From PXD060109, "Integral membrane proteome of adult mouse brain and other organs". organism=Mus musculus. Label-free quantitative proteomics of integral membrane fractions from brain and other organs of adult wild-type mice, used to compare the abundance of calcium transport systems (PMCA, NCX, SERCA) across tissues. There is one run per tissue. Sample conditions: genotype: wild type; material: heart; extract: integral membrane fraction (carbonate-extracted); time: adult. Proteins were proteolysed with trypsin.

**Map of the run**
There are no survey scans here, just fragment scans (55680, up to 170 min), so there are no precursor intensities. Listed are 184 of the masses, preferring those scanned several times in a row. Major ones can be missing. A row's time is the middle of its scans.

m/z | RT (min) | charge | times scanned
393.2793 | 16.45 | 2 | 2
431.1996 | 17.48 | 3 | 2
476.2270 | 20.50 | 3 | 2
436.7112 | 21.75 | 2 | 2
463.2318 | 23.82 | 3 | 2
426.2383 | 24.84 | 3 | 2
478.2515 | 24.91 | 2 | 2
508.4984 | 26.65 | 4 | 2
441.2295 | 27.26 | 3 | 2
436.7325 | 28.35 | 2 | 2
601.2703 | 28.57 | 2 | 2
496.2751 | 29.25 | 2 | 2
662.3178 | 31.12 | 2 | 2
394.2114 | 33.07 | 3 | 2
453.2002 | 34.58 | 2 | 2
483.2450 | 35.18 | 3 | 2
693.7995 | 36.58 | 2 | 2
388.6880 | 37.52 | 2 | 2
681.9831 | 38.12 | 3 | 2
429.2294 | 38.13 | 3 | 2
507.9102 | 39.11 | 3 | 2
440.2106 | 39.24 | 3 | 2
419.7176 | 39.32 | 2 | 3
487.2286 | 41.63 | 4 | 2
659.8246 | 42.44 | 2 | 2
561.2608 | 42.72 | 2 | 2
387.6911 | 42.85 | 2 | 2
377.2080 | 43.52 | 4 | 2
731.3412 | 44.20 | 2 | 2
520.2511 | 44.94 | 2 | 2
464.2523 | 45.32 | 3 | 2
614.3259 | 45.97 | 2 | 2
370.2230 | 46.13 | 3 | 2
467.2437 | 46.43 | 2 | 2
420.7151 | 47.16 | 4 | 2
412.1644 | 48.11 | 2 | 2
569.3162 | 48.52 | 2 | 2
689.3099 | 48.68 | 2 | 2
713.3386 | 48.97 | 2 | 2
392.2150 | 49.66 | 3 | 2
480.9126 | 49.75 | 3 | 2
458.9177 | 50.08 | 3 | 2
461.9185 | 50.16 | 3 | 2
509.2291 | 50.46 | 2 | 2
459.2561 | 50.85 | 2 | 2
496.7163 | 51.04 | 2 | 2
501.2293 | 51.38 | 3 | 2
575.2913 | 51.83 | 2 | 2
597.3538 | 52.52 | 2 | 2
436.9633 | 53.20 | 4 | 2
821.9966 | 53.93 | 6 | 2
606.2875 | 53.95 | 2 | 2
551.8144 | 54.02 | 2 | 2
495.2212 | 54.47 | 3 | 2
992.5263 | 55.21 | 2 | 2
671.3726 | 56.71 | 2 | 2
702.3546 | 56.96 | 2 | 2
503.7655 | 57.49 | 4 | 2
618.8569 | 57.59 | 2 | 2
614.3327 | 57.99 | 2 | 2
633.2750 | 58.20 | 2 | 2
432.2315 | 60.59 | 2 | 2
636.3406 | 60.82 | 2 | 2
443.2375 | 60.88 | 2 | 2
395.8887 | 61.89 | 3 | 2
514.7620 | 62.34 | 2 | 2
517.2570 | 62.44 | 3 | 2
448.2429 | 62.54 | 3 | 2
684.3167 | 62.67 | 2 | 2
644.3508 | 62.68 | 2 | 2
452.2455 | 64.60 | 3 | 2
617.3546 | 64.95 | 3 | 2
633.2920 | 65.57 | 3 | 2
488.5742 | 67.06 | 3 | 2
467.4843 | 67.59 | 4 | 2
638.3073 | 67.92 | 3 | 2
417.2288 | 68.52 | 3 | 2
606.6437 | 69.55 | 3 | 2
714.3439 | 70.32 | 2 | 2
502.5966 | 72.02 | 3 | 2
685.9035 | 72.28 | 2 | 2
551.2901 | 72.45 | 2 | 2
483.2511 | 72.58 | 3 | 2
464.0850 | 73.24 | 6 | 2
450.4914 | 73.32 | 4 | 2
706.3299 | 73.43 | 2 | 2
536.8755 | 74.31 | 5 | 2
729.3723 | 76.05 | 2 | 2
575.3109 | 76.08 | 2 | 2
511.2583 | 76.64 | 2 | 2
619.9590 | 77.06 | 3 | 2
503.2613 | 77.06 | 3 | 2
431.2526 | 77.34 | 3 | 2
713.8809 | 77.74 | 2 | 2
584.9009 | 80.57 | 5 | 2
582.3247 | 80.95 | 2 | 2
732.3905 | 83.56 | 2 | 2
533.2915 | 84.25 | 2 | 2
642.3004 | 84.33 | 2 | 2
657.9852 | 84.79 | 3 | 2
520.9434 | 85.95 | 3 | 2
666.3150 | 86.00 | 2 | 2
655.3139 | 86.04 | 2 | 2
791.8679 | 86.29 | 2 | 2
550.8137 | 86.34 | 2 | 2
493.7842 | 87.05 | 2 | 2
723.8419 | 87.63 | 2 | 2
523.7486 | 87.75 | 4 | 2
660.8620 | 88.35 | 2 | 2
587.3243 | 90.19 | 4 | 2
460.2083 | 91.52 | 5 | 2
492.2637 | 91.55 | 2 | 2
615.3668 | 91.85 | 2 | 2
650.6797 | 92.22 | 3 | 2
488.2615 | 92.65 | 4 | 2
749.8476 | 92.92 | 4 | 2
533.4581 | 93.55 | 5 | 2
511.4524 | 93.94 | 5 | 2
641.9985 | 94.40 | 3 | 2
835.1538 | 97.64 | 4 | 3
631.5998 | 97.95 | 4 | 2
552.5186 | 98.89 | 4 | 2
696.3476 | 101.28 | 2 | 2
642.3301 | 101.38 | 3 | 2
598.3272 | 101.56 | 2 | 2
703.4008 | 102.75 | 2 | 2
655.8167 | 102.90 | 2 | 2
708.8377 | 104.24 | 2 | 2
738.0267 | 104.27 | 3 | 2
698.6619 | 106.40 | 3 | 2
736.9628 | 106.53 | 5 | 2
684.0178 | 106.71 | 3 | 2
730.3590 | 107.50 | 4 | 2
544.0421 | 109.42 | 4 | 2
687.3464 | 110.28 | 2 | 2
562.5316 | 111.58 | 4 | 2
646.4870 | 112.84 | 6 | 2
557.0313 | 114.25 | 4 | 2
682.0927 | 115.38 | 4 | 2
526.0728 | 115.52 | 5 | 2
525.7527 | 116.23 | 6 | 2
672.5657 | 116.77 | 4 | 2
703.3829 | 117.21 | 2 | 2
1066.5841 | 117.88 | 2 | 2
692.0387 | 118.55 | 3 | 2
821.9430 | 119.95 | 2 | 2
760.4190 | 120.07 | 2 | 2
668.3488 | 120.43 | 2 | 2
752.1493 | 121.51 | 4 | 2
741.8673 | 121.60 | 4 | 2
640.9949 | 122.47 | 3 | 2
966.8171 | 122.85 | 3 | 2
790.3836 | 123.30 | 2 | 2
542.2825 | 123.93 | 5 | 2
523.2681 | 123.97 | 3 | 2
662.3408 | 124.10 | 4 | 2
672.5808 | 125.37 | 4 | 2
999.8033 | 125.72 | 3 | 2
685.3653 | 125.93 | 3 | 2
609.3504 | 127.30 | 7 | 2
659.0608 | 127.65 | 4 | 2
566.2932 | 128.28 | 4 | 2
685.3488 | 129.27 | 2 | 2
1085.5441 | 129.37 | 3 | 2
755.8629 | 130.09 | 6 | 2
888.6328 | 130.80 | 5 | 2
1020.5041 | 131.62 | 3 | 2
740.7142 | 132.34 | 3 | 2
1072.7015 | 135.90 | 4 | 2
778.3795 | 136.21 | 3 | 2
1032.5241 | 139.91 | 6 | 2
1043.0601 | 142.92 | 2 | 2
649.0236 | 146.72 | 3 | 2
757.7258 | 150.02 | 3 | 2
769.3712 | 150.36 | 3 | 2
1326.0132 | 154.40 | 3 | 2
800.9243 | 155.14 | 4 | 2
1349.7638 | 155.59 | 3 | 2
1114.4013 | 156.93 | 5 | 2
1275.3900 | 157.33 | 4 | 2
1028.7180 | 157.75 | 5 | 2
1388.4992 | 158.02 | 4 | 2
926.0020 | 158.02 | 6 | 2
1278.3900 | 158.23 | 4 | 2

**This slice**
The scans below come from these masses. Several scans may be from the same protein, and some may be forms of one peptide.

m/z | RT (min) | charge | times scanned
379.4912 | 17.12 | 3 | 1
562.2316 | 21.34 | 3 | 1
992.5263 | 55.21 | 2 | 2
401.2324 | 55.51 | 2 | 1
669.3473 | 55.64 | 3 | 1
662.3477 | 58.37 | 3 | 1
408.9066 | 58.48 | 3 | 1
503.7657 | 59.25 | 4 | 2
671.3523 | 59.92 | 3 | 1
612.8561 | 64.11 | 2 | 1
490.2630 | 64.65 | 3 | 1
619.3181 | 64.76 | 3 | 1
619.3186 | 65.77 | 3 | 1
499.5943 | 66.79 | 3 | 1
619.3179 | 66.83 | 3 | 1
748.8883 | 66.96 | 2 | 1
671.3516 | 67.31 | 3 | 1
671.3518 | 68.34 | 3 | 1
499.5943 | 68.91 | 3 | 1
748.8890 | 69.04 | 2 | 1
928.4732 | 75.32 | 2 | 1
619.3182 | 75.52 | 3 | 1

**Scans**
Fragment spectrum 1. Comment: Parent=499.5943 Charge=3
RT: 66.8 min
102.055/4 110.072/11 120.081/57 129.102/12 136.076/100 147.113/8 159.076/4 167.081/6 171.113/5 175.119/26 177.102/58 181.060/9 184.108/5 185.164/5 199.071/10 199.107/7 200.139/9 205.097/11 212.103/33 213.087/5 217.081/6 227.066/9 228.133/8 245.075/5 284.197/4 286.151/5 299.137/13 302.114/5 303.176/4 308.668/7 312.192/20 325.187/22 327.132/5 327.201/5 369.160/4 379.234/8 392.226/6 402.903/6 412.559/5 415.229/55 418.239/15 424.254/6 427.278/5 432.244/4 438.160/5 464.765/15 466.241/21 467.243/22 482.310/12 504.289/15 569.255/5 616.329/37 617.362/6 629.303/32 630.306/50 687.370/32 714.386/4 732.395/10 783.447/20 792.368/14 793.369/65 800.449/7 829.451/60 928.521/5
Peaks accounted for:
- y1, 175.119
- y4, 504.289
- y6, 732.395
- y7, 829.451
- y7^2, 415.229
- y8, 928.521
- y8^2, 464.765
- y11^3, 418.239
- b2, 245.075
- b5, 569.255
- y6-H2O, 714.386
- b2-H2O, 227.066
- b4-H2O, 438.160
- a1, 102.055
- a2, 217.081
- internal PNL, 325.187
- internal NLV, 327.201
- internal PNLV, 424.254
ID: EDPNLVPS[Formyl]ISNKR (90%)
From: Cytochrome c oxidase subunit 5B, mitochondrial (Cox5b, P19536)

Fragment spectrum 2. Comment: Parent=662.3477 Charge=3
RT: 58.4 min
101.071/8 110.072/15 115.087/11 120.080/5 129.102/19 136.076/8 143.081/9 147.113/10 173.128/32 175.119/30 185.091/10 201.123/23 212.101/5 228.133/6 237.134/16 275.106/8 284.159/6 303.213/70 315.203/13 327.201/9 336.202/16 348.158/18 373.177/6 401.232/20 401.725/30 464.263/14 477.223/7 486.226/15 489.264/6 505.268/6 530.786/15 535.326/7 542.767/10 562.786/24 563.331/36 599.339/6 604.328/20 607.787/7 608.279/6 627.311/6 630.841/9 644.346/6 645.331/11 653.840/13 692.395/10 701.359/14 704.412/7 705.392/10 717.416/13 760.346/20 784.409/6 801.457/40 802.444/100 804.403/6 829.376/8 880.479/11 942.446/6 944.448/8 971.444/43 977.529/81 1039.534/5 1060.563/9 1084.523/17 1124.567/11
Peaks accounted for:
- y1, 175.119
- y2, 303.213
- y4, 505.268
- y6, 705.392
- y7, 802.444
- y7^2, 401.725
- b2, 143.081
- b8, 760.346
- b10, 971.444
- b10^2, 486.226
- b11, 1084.523
- b11^2, 542.767
- b16^2, 784.409
- b3-H2O, 212.101
- b7-H2O, 627.311
- b10-H2O^2, 477.223
- a2, 115.087
- internal VPS, 284.159
- internal NLV, 327.201
ID: AASGTKEDPNLVPSISN[Deamidated]KR (98%)
From: Cytochrome c oxidase subunit 5B, mitochondrial (Cox5b, P19536)

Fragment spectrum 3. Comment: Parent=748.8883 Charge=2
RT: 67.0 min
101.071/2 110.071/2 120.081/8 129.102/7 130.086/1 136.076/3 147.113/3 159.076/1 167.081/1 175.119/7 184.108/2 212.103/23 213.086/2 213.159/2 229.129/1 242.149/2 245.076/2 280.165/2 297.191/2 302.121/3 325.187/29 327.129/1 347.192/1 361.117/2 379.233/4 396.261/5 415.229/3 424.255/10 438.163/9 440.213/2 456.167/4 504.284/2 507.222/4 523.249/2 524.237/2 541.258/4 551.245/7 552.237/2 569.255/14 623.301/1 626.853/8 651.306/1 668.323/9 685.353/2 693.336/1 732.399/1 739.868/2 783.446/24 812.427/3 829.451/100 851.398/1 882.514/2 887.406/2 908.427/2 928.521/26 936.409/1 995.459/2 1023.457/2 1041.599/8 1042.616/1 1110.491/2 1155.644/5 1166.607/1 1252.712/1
The same neutral mass as scan 1, at another charge and at about the same time. Shared peaks include scan 1's b2, b5, y1, y4, y6, y7, y7^2 and y8.
Peaks accounted for:
- y1, 175.119
- y4, 504.284
- y6, 732.399
- y7, 829.451
- y7^2, 415.229
- y8, 928.521
- y9, 1041.599
- y10, 1155.644
- y11^2, 626.853
- b2, 245.076
- b4, 456.167
- b5, 569.255
- b6, 668.323
- y7-NH3, 812.427
- b4-H2O, 438.163
- b5-H2O, 551.245
- a5, 541.258
- internal PN-CO, 184.108
- internal PN, 212.103
- internal DP, 213.086
- internal LV, 213.159
- internal PNL, 325.187
- internal DPN, 327.129
- internal PNLV, 424.255
- internal DPNL, 440.213
ID: EDPNLVPS[Formyl]ISNKR (75%); or EDPNLVPSISNK[Formyl]R (10%); or EDPNLVPSIS[Formyl]NKR (5%)
From: Cytochrome c oxidase subunit 5B, mitochondrial (Cox5b, P19536)

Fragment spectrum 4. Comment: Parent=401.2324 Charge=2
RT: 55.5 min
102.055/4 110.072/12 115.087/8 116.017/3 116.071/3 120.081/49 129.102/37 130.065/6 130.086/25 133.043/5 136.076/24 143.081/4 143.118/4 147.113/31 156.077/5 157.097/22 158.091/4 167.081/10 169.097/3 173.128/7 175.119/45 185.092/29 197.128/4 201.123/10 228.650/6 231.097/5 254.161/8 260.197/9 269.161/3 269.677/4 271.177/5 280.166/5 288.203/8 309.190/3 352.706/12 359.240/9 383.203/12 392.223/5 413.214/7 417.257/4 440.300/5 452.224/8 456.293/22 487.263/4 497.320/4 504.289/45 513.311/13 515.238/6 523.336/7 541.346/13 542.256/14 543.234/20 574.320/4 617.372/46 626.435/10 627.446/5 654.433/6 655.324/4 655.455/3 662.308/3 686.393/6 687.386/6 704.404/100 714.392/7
Peaks accounted for:
- y1, 175.119
- y3, 417.257
- y4, 504.289
- y5, 617.372
- y5^2, 309.190
- y6, 704.404
- y6^2, 352.706
- b2, 185.092
- y1-NH3, 158.091
- y4-NH3, 487.263
- y6-H2O, 686.393
- b2-H2O, 167.081
- b3-H2O, 280.166
- a2, 157.097
- parent-H2O^2, 392.223
- internal SI-CO, 173.128
- internal SI, 201.123
ID: PSISNKR (99%)
From: Cytochrome c oxidase subunit 5B, mitochondrial (Cox5b, P19536)

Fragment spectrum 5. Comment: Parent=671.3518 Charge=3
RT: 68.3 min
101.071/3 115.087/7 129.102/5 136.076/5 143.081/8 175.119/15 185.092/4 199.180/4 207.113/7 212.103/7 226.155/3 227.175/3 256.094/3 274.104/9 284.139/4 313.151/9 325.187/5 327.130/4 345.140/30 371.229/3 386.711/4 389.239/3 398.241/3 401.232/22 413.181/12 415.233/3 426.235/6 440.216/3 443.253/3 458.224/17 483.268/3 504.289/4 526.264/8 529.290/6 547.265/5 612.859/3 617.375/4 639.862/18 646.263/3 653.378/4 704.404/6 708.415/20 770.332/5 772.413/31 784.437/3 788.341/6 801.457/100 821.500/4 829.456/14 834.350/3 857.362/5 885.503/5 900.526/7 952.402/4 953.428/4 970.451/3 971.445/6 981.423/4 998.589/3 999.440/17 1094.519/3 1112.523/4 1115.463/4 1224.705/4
Compared with scan 4, this peptide measures about 1210.58 Da heavier. The peaks in common include that scan's y1, y4, y5 and y6.
Peaks accounted for:
- y1, 175.119
- y4, 504.289
- y5, 617.375
- y6, 704.404
- y7, 801.457
- y7^2, 401.232
- y8, 900.526
- y11, 1224.705
- y11^2, 612.859
- b2, 143.081
- b8, 788.341
- b10, 999.440
- b11, 1112.523
- y7-NH3, 784.437
- b3-H2O, 212.103
- b6-H2O, 526.264
- b8-H2O, 770.332
- b10-H2O, 981.423
- b11-H2O, 1094.519
- a2, 115.087
- a10, 971.445
- internal PS, 185.092
- internal SGT[Formyl]-H2O, 256.094
- internal SGT[Formyl], 274.104
- internal PNL, 325.187
- internal DPN, 327.130
- internal ASGT[Formyl], 345.140
- internal DPNL, 440.216
ID: AASGT[Formyl]KEDPNLVPSISNKR (65%); or AAS[Formyl]GTKEDPNLVPSISNKR (15%); or [Formyl]-AASGTKEDPNLVPSISNKR (5%)
From: Cytochrome c oxidase subunit 5B, mitochondrial (Cox5b, P19536)

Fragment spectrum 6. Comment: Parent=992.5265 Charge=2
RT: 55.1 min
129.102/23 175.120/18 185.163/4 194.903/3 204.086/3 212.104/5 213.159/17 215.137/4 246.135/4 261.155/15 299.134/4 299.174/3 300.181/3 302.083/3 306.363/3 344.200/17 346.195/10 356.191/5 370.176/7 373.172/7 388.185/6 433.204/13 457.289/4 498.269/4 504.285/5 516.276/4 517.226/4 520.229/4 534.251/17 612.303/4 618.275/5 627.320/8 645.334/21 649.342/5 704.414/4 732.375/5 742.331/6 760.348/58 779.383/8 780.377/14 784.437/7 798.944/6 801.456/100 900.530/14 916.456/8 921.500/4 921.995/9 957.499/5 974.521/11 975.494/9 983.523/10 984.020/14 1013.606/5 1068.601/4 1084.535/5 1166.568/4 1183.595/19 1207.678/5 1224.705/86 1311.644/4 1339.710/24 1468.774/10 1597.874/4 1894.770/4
Against scan 2, this peptide measures about 0.98 Da lighter. Shared peaks include that scan's b8, b11 and y1. Moved by the same mass: scan 2's y4 to 504.285, y6 to 704.414, y7 to 801.456.
Peaks accounted for:
- y1, 175.120
- y4, 504.285
- y6, 704.414
- y7, 801.456
- y8, 900.530
- y9, 1013.606
- y11, 1224.705
- y12, 1339.710
- y13, 1468.774
- y14^2, 798.944
- y17^2, 921.500
- b5, 388.185
- b6, 516.276
- b8, 760.348
- b11, 1084.535
- b12, 1183.595
- y7-NH3, 784.437
- y11-NH3, 1207.678
- b3-H2O, 212.104
- b5-H2O, 370.176
- b6-H2O, 498.269
- b7-H2O, 627.320
- b8-H2O, 742.331
- b11-NH3^2, 534.251
- b12-NH3, 1166.568
- b15-NH3^2, 732.375
- parent-H2O^2, 983.523
- parent-NH3^2, 984.020
- internal LV-CO, 185.163
- internal LV, 213.159
- internal KED, 373.172
- y17^2 13C, 921.995
ID: AASGTKEDPNLVPSISNKR (99%)
From: Cytochrome c oxidase subunit 5B, mitochondrial (Cox5b, P19536)

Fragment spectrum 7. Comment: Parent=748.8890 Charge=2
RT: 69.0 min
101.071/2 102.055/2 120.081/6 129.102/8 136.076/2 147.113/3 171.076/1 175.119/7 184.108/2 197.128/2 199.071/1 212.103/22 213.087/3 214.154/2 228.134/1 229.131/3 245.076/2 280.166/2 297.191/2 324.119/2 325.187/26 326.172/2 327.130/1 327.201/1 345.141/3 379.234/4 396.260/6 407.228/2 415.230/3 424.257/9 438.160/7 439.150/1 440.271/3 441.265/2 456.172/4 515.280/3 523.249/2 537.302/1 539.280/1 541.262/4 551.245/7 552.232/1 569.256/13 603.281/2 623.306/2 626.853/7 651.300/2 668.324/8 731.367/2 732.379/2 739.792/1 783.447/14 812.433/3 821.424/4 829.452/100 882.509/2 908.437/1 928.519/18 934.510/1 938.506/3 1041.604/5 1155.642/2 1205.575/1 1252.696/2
Peaks accounted for:
- y1, 175.119
- y7, 829.452
- y7^2, 415.230
- y8, 928.519
- y9, 1041.604
- y10, 1155.642
- y11, 1252.696
- y11^2, 626.853
- b2, 245.076
- b4, 456.172
- b5, 569.256
- b6, 668.324
- y7-NH3, 812.433
- b3-H2O, 324.119
- b4-H2O, 438.160
- b4-NH3, 439.150
- b5-H2O, 551.245
- b5-NH3, 552.232
- b6-NH3, 651.300
- a1, 102.055
- a5, 541.262
- internal PN-CO, 184.108
- internal VP, 197.128
- internal PN, 212.103
- internal DP, 213.087
- internal NL, 228.134
- internal PNL, 325.187
- internal DPN, 327.130
- internal NLV, 327.201
- internal PNLV, 424.257
ID: EDPNLVPSISNK[Formyl]R (30%); or EDPNLVPS[Formyl]ISNKR (30%); or EDPNLVPSIS[Formyl]NKR (30%)
From: Cytochrome c oxidase subunit 5B, mitochondrial (Cox5b, P19536)

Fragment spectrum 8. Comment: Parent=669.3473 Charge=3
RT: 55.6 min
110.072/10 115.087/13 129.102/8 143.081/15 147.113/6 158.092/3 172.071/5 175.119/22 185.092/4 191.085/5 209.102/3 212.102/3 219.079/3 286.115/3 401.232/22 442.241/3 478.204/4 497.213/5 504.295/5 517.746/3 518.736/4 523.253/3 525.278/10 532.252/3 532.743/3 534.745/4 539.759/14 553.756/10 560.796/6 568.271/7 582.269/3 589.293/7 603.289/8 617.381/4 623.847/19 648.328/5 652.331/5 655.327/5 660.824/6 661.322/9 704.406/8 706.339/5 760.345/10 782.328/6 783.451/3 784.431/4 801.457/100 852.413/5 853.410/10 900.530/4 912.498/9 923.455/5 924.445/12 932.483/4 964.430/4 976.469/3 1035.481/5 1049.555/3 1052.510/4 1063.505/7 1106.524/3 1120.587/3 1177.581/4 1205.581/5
Compared with scan 6, the neutral mass is about 21.98 Da heavier. Shared peaks include that scan's y1, y4, y6, y7 and y8. Moved by the same mass, divided by the ion's charge: that scan's b8 to 782.328, b11 to 1106.524, b12 to 1205.581, y17^2 to 932.483.
Peaks accounted for:
- y1, 175.119
- y4, 504.295
- y5, 617.381
- y6, 704.406
- y7, 801.457
- y7^2, 401.232
- y8, 900.530
- y17^2, 932.483
- b2, 143.081
- b8, 782.328
- b10^2, 497.213
- b11, 1106.524
- b11^2, 553.756
- b12, 1205.581
- b12^2, 603.289
- b17^2, 852.413
- y1-NH3, 158.092
- y7-H2O, 783.451
- y7-NH3, 784.431
- b3-H2O, 212.102
- a2, 115.087
- a12, 1177.581
- internal PS, 185.092
ID: AASGTKEDPNLVPSISNKR plus a sodium ion in place of a proton (+21.982 Da), site not determined (90%)
From: Cytochrome c oxidase subunit 5B, mitochondrial (Cox5b, P19536)

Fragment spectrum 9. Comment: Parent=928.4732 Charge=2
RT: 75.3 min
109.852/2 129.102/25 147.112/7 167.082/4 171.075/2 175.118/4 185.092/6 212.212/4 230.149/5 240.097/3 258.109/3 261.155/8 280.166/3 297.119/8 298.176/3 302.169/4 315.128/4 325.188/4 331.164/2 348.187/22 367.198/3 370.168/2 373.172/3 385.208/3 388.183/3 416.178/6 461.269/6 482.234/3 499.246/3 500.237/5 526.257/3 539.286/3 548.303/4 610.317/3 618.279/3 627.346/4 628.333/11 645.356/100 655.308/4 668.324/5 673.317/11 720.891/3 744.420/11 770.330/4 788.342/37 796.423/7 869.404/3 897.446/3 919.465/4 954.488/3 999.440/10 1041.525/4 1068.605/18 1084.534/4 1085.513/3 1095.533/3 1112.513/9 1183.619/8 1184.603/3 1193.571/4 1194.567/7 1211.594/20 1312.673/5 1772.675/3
Peaks accounted for:
- y1, 147.112
- y2, 261.155
- y3, 348.187
- y4, 461.269
- y5, 548.303
- y6, 645.356
- y7, 744.420
- y10, 1068.605
- y11, 1183.619
- y12, 1312.673
- y13^2, 720.891
- b2, 171.075
- b3, 258.109
- b4, 315.128
- b5, 416.178
- b7, 673.317
- b8, 788.342
- b10, 999.440
- b11, 1112.513
- b12, 1211.594
- y1-H2O, 129.102
- y3-NH3, 331.164
- y6-H2O, 627.346
- y6-NH3, 628.333
- b3-H2O, 240.097
- b4-H2O, 297.119
- b6-H2O, 526.257
- b7-H2O, 655.308
- b8-H2O, 770.330
- b12-H2O, 1193.571
- b12-NH3, 1194.567
- a5, 388.183
- parent-H2O^2, 919.465
- internal PS-H2O, 167.082
- internal PS, 185.092
- internal TK, 230.149
- internal PSI-H2O, 280.166
- internal PSI, 298.176
- internal PNL, 325.188
- internal KED, 373.172
- internal PSIS, 385.208
ID: [Formyl]-AASGTKEDPNLVPSISNK (80%); or AAS[Formyl]GTKEDPNLVPSISNK (5%)
From: Cytochrome c oxidase subunit 5B, mitochondrial (Cox5b, P19536)

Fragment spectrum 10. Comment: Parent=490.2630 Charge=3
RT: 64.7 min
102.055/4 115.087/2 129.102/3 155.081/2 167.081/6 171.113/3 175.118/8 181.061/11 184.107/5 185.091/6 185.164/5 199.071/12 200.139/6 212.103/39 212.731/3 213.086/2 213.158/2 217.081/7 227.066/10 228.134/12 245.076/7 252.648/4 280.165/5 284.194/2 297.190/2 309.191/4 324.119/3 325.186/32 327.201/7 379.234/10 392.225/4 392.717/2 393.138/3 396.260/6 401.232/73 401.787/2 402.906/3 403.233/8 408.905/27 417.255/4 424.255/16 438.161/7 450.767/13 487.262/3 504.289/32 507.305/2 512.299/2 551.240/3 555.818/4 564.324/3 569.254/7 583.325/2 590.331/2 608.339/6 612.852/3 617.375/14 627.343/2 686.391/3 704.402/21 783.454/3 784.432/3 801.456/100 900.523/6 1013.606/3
Against scan 1, this peptide measures about 27.99 Da lighter. Shared peaks include scan 1's b2, b5, y1 and y4. Shifted by that mass, divided by the ion's charge: scan 1's y6 to 704.402, y7 to 801.456, y7^2 to 401.232, y8 to 900.523, y8^2 to 450.767.
Peaks accounted for:
- y1, 175.118
- y3, 417.255
- y4, 504.289
- y4^2, 252.648
- y5, 617.375
- y5^2, 309.191
- y6, 704.402
- y7, 801.456
- y7^2, 401.232
- y8, 900.523
- y8^2, 450.767
- y9, 1013.606
- y9^2, 507.305
- y10^2, 564.324
- y11^2, 612.852
- y11^3, 408.905
- b2, 245.076
- b5, 569.254
- y4-NH3, 487.262
- y6-H2O, 686.391
- y7-H2O, 783.454
- y7-NH3, 784.432
- y7-H2O^2, 392.225
- y7-NH3^2, 392.717
- y10-NH3^2, 555.818
- b2-H2O, 227.066
- b3-H2O, 324.119
- b4-H2O, 438.161
- b5-H2O, 551.240
- a1, 102.055
- a2, 217.081
- internal PS-H2O, 167.081
- internal PN-CO, 184.107
- internal PS, 185.091
- internal LV-CO, 185.164
- internal NL-CO, 200.139
- internal PN, 212.103
- internal DP, 213.086
- internal LV, 213.158
- internal NL, 228.134
- internal PNL, 325.186
- internal NLV, 327.201
- internal PNLV, 424.255
- internal PNLVPS, 608.339
- internal PSISNK, 627.343
ID: EDPNLVPSISNKR (99%)
From: Cytochrome c oxidase subunit 5B, mitochondrial (Cox5b, P19536)

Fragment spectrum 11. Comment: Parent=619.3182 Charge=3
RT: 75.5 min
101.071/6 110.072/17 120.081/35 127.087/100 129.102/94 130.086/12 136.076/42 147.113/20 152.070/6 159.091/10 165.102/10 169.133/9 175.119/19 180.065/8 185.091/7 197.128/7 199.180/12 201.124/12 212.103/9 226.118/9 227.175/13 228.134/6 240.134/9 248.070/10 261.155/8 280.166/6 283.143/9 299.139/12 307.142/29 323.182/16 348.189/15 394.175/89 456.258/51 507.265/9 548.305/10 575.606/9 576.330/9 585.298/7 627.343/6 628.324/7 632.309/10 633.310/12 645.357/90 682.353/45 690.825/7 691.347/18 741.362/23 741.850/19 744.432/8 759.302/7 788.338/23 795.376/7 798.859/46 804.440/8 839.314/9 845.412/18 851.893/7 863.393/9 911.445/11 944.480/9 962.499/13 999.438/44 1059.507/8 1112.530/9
Peaks accounted for:
- y1, 147.113
- y2, 261.155
- y3, 348.189
- y5, 548.305
- y6, 645.357
- y6^2, 323.182
- y7, 744.432
- b8, 788.338
- b10, 999.438
- b11, 1112.530
- y1-H2O, 129.102
- y1-NH3, 130.086
- y6-H2O, 627.343
- y6-NH3, 628.324
- b3-H2O, 212.103
ID: AASGT[Formyl]KEDPNLVPSISNK (15%); or [Formyl]-AASGTKEDPNLVPSISNK (15%); or AAS[Formyl]GTKEDPNLVPSISNK (5%)
From: Cytochrome c oxidase subunit 5B, mitochondrial (Cox5b, P19536), if the peptide is right

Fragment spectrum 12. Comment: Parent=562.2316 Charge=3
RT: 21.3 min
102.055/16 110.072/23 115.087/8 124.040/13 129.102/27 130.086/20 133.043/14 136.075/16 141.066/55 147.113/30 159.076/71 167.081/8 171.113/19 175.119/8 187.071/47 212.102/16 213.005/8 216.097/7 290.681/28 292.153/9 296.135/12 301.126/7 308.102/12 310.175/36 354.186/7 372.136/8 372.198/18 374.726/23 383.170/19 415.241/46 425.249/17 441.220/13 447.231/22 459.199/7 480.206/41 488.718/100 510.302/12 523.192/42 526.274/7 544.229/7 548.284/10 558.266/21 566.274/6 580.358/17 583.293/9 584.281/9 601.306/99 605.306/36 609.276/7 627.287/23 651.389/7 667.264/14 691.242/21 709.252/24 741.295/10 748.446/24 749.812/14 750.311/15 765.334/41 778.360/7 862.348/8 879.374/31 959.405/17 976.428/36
Peaks accounted for:
- y1, 147.113
- y2, 310.175
- y3, 447.231
- y4, 548.284
- y5, 605.306
- y6, 765.334
- y6^2, 383.170
- y7, 879.374
- y8, 976.428
- y8^2, 488.718
- y12^2, 749.812
- b2, 187.071
- b5, 558.266
- b6, 709.252
- y1-H2O, 129.102
- y1-NH3, 130.086
- y7-NH3, 862.348
- y8-NH3, 959.405
- y8-NH3^2, 480.206
- y12-NH3^2, 741.295
- b6-H2O, 691.242
- a2, 159.076
- internal PN, 212.102
- internal SQ, 216.097
- internal GTH, 296.135
- internal RC[Trioxidation], 308.102
- internal SQR-H2O, 354.186
- internal PNC[Carbamidomethyl], 372.136
- internal SQR, 372.198
- internal GTHY, 459.199
- internal SQRC[Trioxidation], 523.192
- internal PNC[Carbamidomethyl]GTH, 667.264
- immonium E, 102.055
- immonium H, 110.072
- immonium C(cam), 133.043
- immonium Y, 136.075
- y12^2 13C, 750.311
ID: GESQRC[Trioxidation]PNC[Carbamidomethyl]GTHYK (90%)
From: Cytochrome c oxidase subunit 5B, mitochondrial (Cox5b, P19536)

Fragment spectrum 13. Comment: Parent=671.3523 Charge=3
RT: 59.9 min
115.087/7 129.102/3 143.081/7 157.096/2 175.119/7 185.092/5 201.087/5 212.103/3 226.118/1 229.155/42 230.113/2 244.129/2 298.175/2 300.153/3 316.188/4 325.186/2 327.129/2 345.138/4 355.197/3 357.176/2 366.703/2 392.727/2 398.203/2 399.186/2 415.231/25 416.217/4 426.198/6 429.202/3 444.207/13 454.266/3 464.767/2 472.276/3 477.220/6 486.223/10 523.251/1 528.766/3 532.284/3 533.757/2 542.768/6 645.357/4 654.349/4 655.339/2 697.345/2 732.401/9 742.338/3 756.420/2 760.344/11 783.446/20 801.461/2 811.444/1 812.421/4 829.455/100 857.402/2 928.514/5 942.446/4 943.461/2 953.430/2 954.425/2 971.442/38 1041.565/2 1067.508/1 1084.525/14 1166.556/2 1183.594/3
Relative to scan 6, this peptide measures about 28.00 Da heavier. Recurring here: scan 6's b8, b11, b12 and y1. Shifted by that mass: scan 6's y4 to 532.284, y6 to 732.401, y7 to 829.455, y8 to 928.514.
Peaks accounted for:
- y1, 175.119
- y4, 532.284
- y6, 732.401
- y6^2, 366.703
- y7, 829.455
- y7^2, 415.231
- y8, 928.514
- y8^2, 464.767
- b2, 143.081
- b3, 230.113
- b8, 760.344
- b9, 857.402
- b9^2, 429.202
- b10, 971.442
- b10^2, 486.223
- b11, 1084.525
- b11^2, 542.768
- b12, 1183.594
- y7-H2O, 811.444
- y7-NH3, 812.421
- b3-H2O, 212.103
- b8-H2O, 742.338
- b10-H2O, 953.430
- b10-NH3, 954.425
- b10-H2O^2, 477.220
- b11-NH3, 1067.508
- b11-H2O^2, 533.757
- b12-NH3, 1166.556
- a2, 115.087
- internal PS-CO, 157.096
- internal PS, 185.092
- internal PSI, 298.175
- internal PNL, 325.186
- internal DPN, 327.129
- internal GTKE, 416.217
- internal PSISNK[Formyl], 655.339
ID: AASGTKEDPNLVPSISNK[Formyl]R (80%); or AASGTKEDPNLVPSIS[Formyl]NKR (10%)
From: Cytochrome c oxidase subunit 5B, mitochondrial (Cox5b, P19536)

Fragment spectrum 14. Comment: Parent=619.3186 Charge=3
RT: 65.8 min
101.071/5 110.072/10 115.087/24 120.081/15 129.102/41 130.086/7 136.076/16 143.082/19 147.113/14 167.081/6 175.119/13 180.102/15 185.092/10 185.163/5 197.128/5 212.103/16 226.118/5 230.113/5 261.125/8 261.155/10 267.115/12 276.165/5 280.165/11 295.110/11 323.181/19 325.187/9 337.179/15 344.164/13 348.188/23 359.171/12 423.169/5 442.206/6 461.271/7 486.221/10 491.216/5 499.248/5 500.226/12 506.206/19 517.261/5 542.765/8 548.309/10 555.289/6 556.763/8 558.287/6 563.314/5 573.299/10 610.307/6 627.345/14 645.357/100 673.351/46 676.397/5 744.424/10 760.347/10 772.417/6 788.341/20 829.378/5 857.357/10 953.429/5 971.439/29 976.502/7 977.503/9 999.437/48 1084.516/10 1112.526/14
Peaks accounted for:
- y1, 147.113
- y2, 261.155
- y3, 348.188
- y4, 461.271
- y5, 548.309
- y6, 645.357
- y6^2, 323.181
- y7, 744.424
- b2, 143.082
- b3, 230.113
- b8, 788.341
- b10, 999.437
- b10^2, 500.226
- b11, 1112.526
- b11^2, 556.763
- y1-H2O, 129.102
- y1-NH3, 130.086
- y6-H2O, 627.345
- b3-H2O, 212.103
- b10-H2O^2, 491.216
- a2, 115.087
- a8, 760.347
- a10, 971.439
- internal PS-H2O, 167.081
- internal PS, 185.092
- internal VP, 197.128
- internal PNL, 325.187
- internal PSISN, 499.248
ID: AASGT[Formyl]KEDPNLVPSISNK (75%)
From: Cytochrome c oxidase subunit 5B, mitochondrial (Cox5b, P19536), if the peptide is right

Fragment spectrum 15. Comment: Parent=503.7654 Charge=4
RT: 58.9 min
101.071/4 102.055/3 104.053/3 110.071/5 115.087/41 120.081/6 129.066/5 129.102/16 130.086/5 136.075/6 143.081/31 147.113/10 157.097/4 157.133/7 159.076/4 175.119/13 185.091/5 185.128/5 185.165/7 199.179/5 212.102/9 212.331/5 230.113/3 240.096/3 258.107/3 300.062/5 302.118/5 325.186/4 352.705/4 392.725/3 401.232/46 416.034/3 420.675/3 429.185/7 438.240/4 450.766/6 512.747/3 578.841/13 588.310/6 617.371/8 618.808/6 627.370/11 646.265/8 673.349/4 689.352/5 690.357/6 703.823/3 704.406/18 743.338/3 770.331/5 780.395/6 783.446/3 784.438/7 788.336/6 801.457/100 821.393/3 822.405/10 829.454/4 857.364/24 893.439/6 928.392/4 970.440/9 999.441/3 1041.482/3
Peaks accounted for:
- y1, 175.119
- y5, 617.371
- y6, 704.406
- y6^2, 352.705
- y7, 801.457
- y7^2, 401.232
- y8^2, 450.766
- b2, 143.081
- b3, 230.113
- b8, 788.336
- b10, 999.441
- y7-H2O, 783.446
- y7-NH3, 784.438
- b3-H2O, 212.102
- b8-H2O, 770.331
- a2, 115.087
- internal PS-CO, 157.097
- internal AS, 159.076
- internal PS, 185.091
- internal PNL, 325.186
- immonium E, 102.055
ID: AASGT[Formyl]KEDPNLVPSISNKR (15%); or AAS[Formyl]GTKEDPNLVPSISNKR (15%)
From: Cytochrome c oxidase subunit 5B, mitochondrial (Cox5b, P19536), if the peptide is right

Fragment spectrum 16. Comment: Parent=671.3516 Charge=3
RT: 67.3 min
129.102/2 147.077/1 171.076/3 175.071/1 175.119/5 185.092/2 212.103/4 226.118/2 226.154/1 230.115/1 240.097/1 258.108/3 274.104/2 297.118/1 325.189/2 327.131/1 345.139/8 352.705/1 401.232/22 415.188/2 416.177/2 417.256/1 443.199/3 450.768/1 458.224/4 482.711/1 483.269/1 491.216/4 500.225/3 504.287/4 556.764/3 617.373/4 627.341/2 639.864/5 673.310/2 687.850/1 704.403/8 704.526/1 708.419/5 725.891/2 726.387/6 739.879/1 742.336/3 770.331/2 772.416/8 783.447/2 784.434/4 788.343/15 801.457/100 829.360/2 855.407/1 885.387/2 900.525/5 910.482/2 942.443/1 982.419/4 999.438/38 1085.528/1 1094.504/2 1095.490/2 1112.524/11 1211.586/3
Compared with scan 6, the neutral mass is about 27.99 Da heavier. Recurring here: that scan's y1, y4, y6, y7 and y8. Shifted by that mass: that scan's b5 to 416.177, b8 to 788.343, b11 to 1112.524, b12 to 1211.586.
Peaks accounted for:
- y1, 175.119
- y3, 417.256
- y4, 504.287
- y5, 617.373
- y6, 704.403
- y6^2, 352.705
- y7, 801.457
- y7^2, 401.232
- y8, 900.525
- y8^2, 450.768
- b2, 171.076
- b3, 258.108
- b5, 416.177
- b7, 673.310
- b8, 788.343
- b9, 885.387
- b9^2, 443.199
- b10, 999.438
- b10^2, 500.225
- b11, 1112.524
- b11^2, 556.764
- b12, 1211.586
- y7-H2O, 783.447
- y7-NH3, 784.434
- y13-H2O^2, 725.891
- b3-H2O, 240.097
- b4-H2O, 297.118
- b8-H2O, 770.331
- b10-NH3, 982.419
- b10-H2O^2, 491.216
- b11-H2O, 1094.504
- b11-NH3, 1095.490
- a3, 230.115
- internal PS, 185.092
- internal PN, 212.103
- internal PNL, 325.189
- internal DPN, 327.131
ID: [Formyl]-AASGTKEDPNLVPSISNKR (85%)
From: Cytochrome c oxidase subunit 5B, mitochondrial (Cox5b, P19536)

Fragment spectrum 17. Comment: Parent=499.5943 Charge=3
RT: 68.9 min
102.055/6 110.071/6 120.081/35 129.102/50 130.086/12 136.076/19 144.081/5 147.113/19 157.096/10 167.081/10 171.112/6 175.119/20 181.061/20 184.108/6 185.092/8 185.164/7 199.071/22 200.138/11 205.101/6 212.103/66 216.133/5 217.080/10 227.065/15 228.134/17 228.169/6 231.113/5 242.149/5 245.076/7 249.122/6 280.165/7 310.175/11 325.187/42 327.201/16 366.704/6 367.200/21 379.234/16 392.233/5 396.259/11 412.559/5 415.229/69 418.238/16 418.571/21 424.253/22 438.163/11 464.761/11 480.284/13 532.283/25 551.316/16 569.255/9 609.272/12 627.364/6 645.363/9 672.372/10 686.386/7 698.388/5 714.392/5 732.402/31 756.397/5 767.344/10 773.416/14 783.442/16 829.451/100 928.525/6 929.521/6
The same precursor as scan 1, but 2 min later. A modification may sit on another residue here, which would move the fragments between the two sites. Recurring here: scan 1's b5, y1, y6, y7, y7^2, y8, y8^2 and y11^3.
Peaks accounted for:
- y1, 175.119
- y4, 532.283
- y5, 645.363
- y6, 732.402
- y6^2, 366.704
- y7, 829.451
- y7^2, 415.229
- y8, 928.525
- y8^2, 464.761
- y11^3, 418.238
- b2, 245.076
- b5, 569.255
- y5-H2O, 627.364
- y6-H2O, 714.392
- b2-H2O, 227.065
- b4-H2O, 438.163
- a1, 102.055
- a2, 217.080
- internal PNL, 325.187
- internal NLV, 327.201
- internal PNLV, 424.253
- y11^3 13C, 418.571
- y8 13C, 929.521
ID: EDPNLVPSIS[Formyl]NKR (80%); or EDPNLVPSISNK[Formyl]R (5%)
From: Cytochrome c oxidase subunit 5B, mitochondrial (Cox5b, P19536)

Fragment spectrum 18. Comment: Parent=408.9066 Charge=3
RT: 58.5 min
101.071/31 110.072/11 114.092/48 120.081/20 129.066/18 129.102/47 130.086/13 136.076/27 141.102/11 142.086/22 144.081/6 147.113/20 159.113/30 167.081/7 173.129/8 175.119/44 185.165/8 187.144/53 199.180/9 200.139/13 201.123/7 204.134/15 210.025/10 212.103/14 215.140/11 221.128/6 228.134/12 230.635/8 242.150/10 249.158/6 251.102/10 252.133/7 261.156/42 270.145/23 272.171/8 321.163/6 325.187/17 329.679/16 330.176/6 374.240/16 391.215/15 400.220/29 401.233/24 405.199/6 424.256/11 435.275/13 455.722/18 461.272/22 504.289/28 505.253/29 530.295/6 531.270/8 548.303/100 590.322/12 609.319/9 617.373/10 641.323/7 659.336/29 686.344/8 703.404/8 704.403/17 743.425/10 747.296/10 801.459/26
Compared with scan 10, the neutral mass is about 244.07 Da lighter. Recurring here: scan 10's y1, y4, y5, y6, y7 and y7^2. Moved by the same mass: that scan's b5 to 325.187 (b3 here).
Peaks accounted for:
- y1, 175.119
- y4, 504.289
- y5, 617.373
- y6, 704.403
- y7, 801.459
- y7^2, 401.233
- b2, 212.103
- b3, 325.187
- b4, 424.256
ID: PNLVPSISNKR (99%)
From: Cytochrome c oxidase subunit 5B, mitochondrial (Cox5b, P19536)

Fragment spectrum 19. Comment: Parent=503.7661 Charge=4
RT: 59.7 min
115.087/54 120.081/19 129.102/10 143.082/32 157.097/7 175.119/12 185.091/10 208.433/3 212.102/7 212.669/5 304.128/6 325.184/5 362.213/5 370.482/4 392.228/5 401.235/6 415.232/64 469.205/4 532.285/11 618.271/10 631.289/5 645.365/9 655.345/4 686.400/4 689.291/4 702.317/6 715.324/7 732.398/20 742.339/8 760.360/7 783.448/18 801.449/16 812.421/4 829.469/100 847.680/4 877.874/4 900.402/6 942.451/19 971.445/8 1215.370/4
Peaks accounted for:
- y1, 175.119
- y4, 532.285
- y5, 645.365
- y6, 732.398
- y7, 829.469
- y7^2, 415.232
- b2, 143.082
- b8, 760.360
- b10, 971.445
- y7-NH3, 812.421
- b3-H2O, 212.102
- b8-H2O, 742.339
- a2, 115.087
- internal PS-CO, 157.097
- internal PS, 185.091
- internal PSISNK[Formyl], 655.345
ID: AASGTKEDPNLVPSISNK[Formyl]R (20%); or AASGTKEDPNLVPSIS[Formyl]NKR (15%)
From: Cytochrome c oxidase subunit 5B, mitochondrial (Cox5b, P19536), if the peptide is right

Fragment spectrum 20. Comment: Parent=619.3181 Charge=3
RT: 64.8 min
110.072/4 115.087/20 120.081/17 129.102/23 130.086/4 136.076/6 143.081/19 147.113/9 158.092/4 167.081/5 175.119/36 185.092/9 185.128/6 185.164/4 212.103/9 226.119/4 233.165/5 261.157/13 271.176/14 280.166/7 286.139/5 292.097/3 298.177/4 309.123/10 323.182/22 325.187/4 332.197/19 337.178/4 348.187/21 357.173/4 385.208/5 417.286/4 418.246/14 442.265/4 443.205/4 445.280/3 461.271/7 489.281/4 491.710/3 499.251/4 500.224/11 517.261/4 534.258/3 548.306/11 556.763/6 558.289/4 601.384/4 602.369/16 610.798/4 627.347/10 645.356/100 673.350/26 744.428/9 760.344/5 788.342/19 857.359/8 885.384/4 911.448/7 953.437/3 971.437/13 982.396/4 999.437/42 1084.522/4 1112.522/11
Against scan 16, the neutral mass is about 156.10 Da lighter. The peaks in common include that scan's b8, b9, b9^2, b10, b10^2, b11 and b11^2. Shifted by that mass: scan 16's y3 to 261.157 (y2 here), y4 to 348.187 (y3 here), y5 to 461.271 (y4 here), y6 to 548.306 (y5 here), y7 to 645.356 (y6 here).
Peaks accounted for:
- y1, 147.113
- y2, 261.157
- y3, 348.187
- y4, 461.271
- y5, 548.306
- y6, 645.356
- y6^2, 323.182
- y7, 744.428
- b2, 143.081
- b8, 788.342
- b9, 885.384
- b9^2, 443.205
- b10, 999.437
- b10^2, 500.224
- b11, 1112.522
- b11^2, 556.763
- y1-H2O, 129.102
- y1-NH3, 130.086
- y6-H2O, 627.347
- b3-H2O, 212.103
- b10-NH3^2, 491.710
- a2, 115.087
- a8, 760.344
- a10, 971.437
- a11, 1084.522
- internal PS-H2O, 167.081
- internal PS, 185.092
- internal PSI-H2O, 280.166
- internal PSI, 298.177
- internal PNL, 325.187
- internal PSIS, 385.208
- internal PSISN, 499.251
ID: AASGT[Formyl]KEDPNLVPSISNK (60%); or AAS[Formyl]GTKEDPNLVPSISNK (15%)
From: Cytochrome c oxidase subunit 5B, mitochondrial (Cox5b, P19536), if the peptide is right

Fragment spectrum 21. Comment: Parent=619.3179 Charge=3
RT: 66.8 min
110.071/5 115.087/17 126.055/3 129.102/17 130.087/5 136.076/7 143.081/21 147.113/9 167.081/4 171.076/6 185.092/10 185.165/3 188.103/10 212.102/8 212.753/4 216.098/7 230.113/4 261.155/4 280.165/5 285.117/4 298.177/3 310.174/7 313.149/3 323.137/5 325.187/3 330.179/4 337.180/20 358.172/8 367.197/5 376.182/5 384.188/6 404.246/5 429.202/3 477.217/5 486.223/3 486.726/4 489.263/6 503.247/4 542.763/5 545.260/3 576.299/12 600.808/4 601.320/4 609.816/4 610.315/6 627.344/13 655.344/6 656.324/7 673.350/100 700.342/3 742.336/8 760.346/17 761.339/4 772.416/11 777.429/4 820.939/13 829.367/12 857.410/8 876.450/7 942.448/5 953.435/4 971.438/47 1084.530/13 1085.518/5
Against scan 6, this peptide measures about 128.11 Da lighter. Recurring here: scan 6's b8 and b11. Moved by the same mass: that scan's y4 to 376.182 (y3 here), y6 to 576.299 (y5 here), y7 to 673.350 (y6 here), y8 to 772.416 (y7 here).
Peaks accounted for:
- y1, 147.113
- y2, 261.155
- y3, 376.182
- y4, 489.263
- y5, 576.299
- y6, 673.350
- y6^2, 337.180
- y7, 772.416
- b2, 143.081
- b3, 230.113
- b8, 760.346
- b9^2, 429.202
- b10, 971.438
- b10^2, 486.223
- b11, 1084.530
- b11^2, 542.763
- y1-H2O, 129.102
- y1-NH3, 130.087
- y3-H2O, 358.172
- y6-H2O, 655.344
- y6-NH3, 656.324
- b3-H2O, 212.102
- b8-H2O, 742.336
- b10-H2O, 953.435
- b10-H2O^2, 477.217
- a2, 115.087
- internal PS-H2O, 167.081
- internal PS, 185.092
- internal ASG, 216.098
- internal PSI-H2O, 280.165
- internal PSI, 298.177
- internal PNL, 325.187
- b10^2 13C, 486.726
ID: AASGTKEDPNLVPSIS[Formyl]NK (90%)
From: Cytochrome c oxidase subunit 5B, mitochondrial (Cox5b, P19536)

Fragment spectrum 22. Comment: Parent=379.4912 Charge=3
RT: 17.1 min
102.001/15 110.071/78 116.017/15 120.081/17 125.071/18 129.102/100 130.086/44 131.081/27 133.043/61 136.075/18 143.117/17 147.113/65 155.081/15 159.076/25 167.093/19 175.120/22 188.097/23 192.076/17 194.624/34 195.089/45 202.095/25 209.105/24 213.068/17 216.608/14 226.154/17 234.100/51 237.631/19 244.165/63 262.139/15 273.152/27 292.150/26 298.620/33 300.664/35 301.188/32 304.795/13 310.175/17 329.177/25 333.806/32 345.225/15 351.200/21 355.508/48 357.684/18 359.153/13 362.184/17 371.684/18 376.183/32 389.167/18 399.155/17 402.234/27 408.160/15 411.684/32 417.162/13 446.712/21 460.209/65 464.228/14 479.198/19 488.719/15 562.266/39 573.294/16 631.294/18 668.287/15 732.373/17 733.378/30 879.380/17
Relative to scan 12, this peptide measures about 548.22 Da lighter. Shared peaks include scan 12's y1, y2, y7 and y8^2.
Peaks accounted for:
- y1, 147.113
- y2, 310.175
- y7, 879.380
- y8^2, 488.719
- y1-H2O, 129.102
- y1-NH3, 130.086
- a1, 133.043
- immonium H, 110.071
- immonium Y, 136.075
ID: C[Carbamidomethyl]PNC[Carbamidomethyl]GTHYK (98%)
From: Cytochrome c oxidase subunit 5B, mitochondrial (Cox5b, P19536)
Probable second peptide in the scan: AHGHGIC[Carbamidomethyl]TGPK, charge 3, m/z 378.85; its peaks: b2 209.105, y2 244.165, y3 301.188, y4 402.234, y5 562.266, y7 732.373

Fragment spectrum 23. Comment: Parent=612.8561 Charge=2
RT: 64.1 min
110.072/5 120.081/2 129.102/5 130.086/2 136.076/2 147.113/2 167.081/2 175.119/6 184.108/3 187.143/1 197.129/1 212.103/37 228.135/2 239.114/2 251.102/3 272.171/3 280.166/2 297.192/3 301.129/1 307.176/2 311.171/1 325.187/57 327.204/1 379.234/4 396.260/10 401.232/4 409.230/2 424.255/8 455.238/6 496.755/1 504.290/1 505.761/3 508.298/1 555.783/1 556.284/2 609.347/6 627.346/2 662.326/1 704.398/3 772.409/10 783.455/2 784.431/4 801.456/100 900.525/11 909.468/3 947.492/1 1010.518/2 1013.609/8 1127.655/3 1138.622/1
Same neutral mass as scan 18, in a different charge state, but 6 min later. The peaks in common include that scan's b2, b3, b4, y1, y4, y6, y7 and y7^2.
Peaks accounted for:
- y1, 175.119
- y4, 504.290
- y6, 704.398
- y7, 801.456
- y7^2, 401.232
- y8, 900.525
- y9, 1013.609
- y10, 1127.655
- b2, 212.103
- b3, 325.187
- b4, 424.255
- y7-NH3, 784.431
- b3-H2O, 307.176
- a2, 184.108
- a3, 297.192
- a4, 396.260
- internal VP, 197.129
- internal NL, 228.135
- internal NLV, 327.204
- internal PSISNK, 627.346
ID: PNLVPSISNKR (99%)
From: Cytochrome c oxidase subunit 5B, mitochondrial (Cox5b, P19536)

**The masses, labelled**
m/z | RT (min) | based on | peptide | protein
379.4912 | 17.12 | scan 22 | C[Carbamidomethyl]PNC[Carbamidomethyl]GTHYK | Cox5b
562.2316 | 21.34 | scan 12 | GESQRC[Trioxidation]PNC[Carbamidomethyl]GTHYK | Cox5b
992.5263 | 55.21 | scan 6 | AASGTKEDPNLVPSISNKR | Cox5b
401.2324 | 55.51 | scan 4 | PSISNKR | Cox5b
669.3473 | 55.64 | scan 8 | AASGTKEDPNLVPSISNKR, carrying a sodium ion in place of a proton (+21.982 Da) at an undetermined site | Cox5b
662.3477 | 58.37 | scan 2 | AASGTKEDPNLVPSISN[Deamidated]KR | Cox5b
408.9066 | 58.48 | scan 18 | PNLVPSISNKR | Cox5b
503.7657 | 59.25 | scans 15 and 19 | AASGTKEDPNLVPSISNK[Formyl]R (only a guess) | Cox5b, if the peptide is right
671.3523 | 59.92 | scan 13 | AASGTKEDPNLVPSISNK[Formyl]R (site uncertain) | Cox5b
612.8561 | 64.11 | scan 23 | PNLVPSISNKR | Cox5b
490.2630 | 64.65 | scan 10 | EDPNLVPSISNKR | Cox5b
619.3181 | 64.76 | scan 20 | AASGT[Formyl]KEDPNLVPSISNK (uncertain) | Cox5b, if the peptide is right
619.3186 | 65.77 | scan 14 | AASGT[Formyl]KEDPNLVPSISNK (uncertain) | Cox5b, if the peptide is right
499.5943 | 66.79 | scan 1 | EDPNLVPS[Formyl]ISNKR | Cox5b
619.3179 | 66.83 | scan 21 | AASGTKEDPNLVPSIS[Formyl]NK | Cox5b
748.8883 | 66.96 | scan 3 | EDPNLVPS[Formyl]ISNKR (site uncertain) | Cox5b
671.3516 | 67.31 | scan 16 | [Formyl]-AASGTKEDPNLVPSISNKR | Cox5b
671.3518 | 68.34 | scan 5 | AASGT[Formyl]KEDPNLVPSISNKR (site uncertain) | Cox5b
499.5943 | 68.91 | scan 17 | EDPNLVPSIS[Formyl]NKR (site uncertain) | Cox5b
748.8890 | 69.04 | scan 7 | EDPNLVPSISNK[Formyl]R (site uncertain) | Cox5b
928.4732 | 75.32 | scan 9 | [Formyl]-AASGTKEDPNLVPSISNK (site uncertain) | Cox5b
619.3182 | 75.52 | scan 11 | AASGT[Formyl]KEDPNLVPSISNK (only a guess) | Cox5b, if the peptide is right

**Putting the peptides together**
- Scans 1, 2, 3, 4, 5, 6, 7, 8, 9, 10, 12, 13, 16, 17, 18, 21, 22 and 23: 7 peptides of Cytochrome c oxidase subunit 5B, mitochondrial (Cox5b, P19536). These scans cover residues 68-86 and 107-120 of its 128 residues. Scans 11, 14, 15, 19 and 20 may belong here too.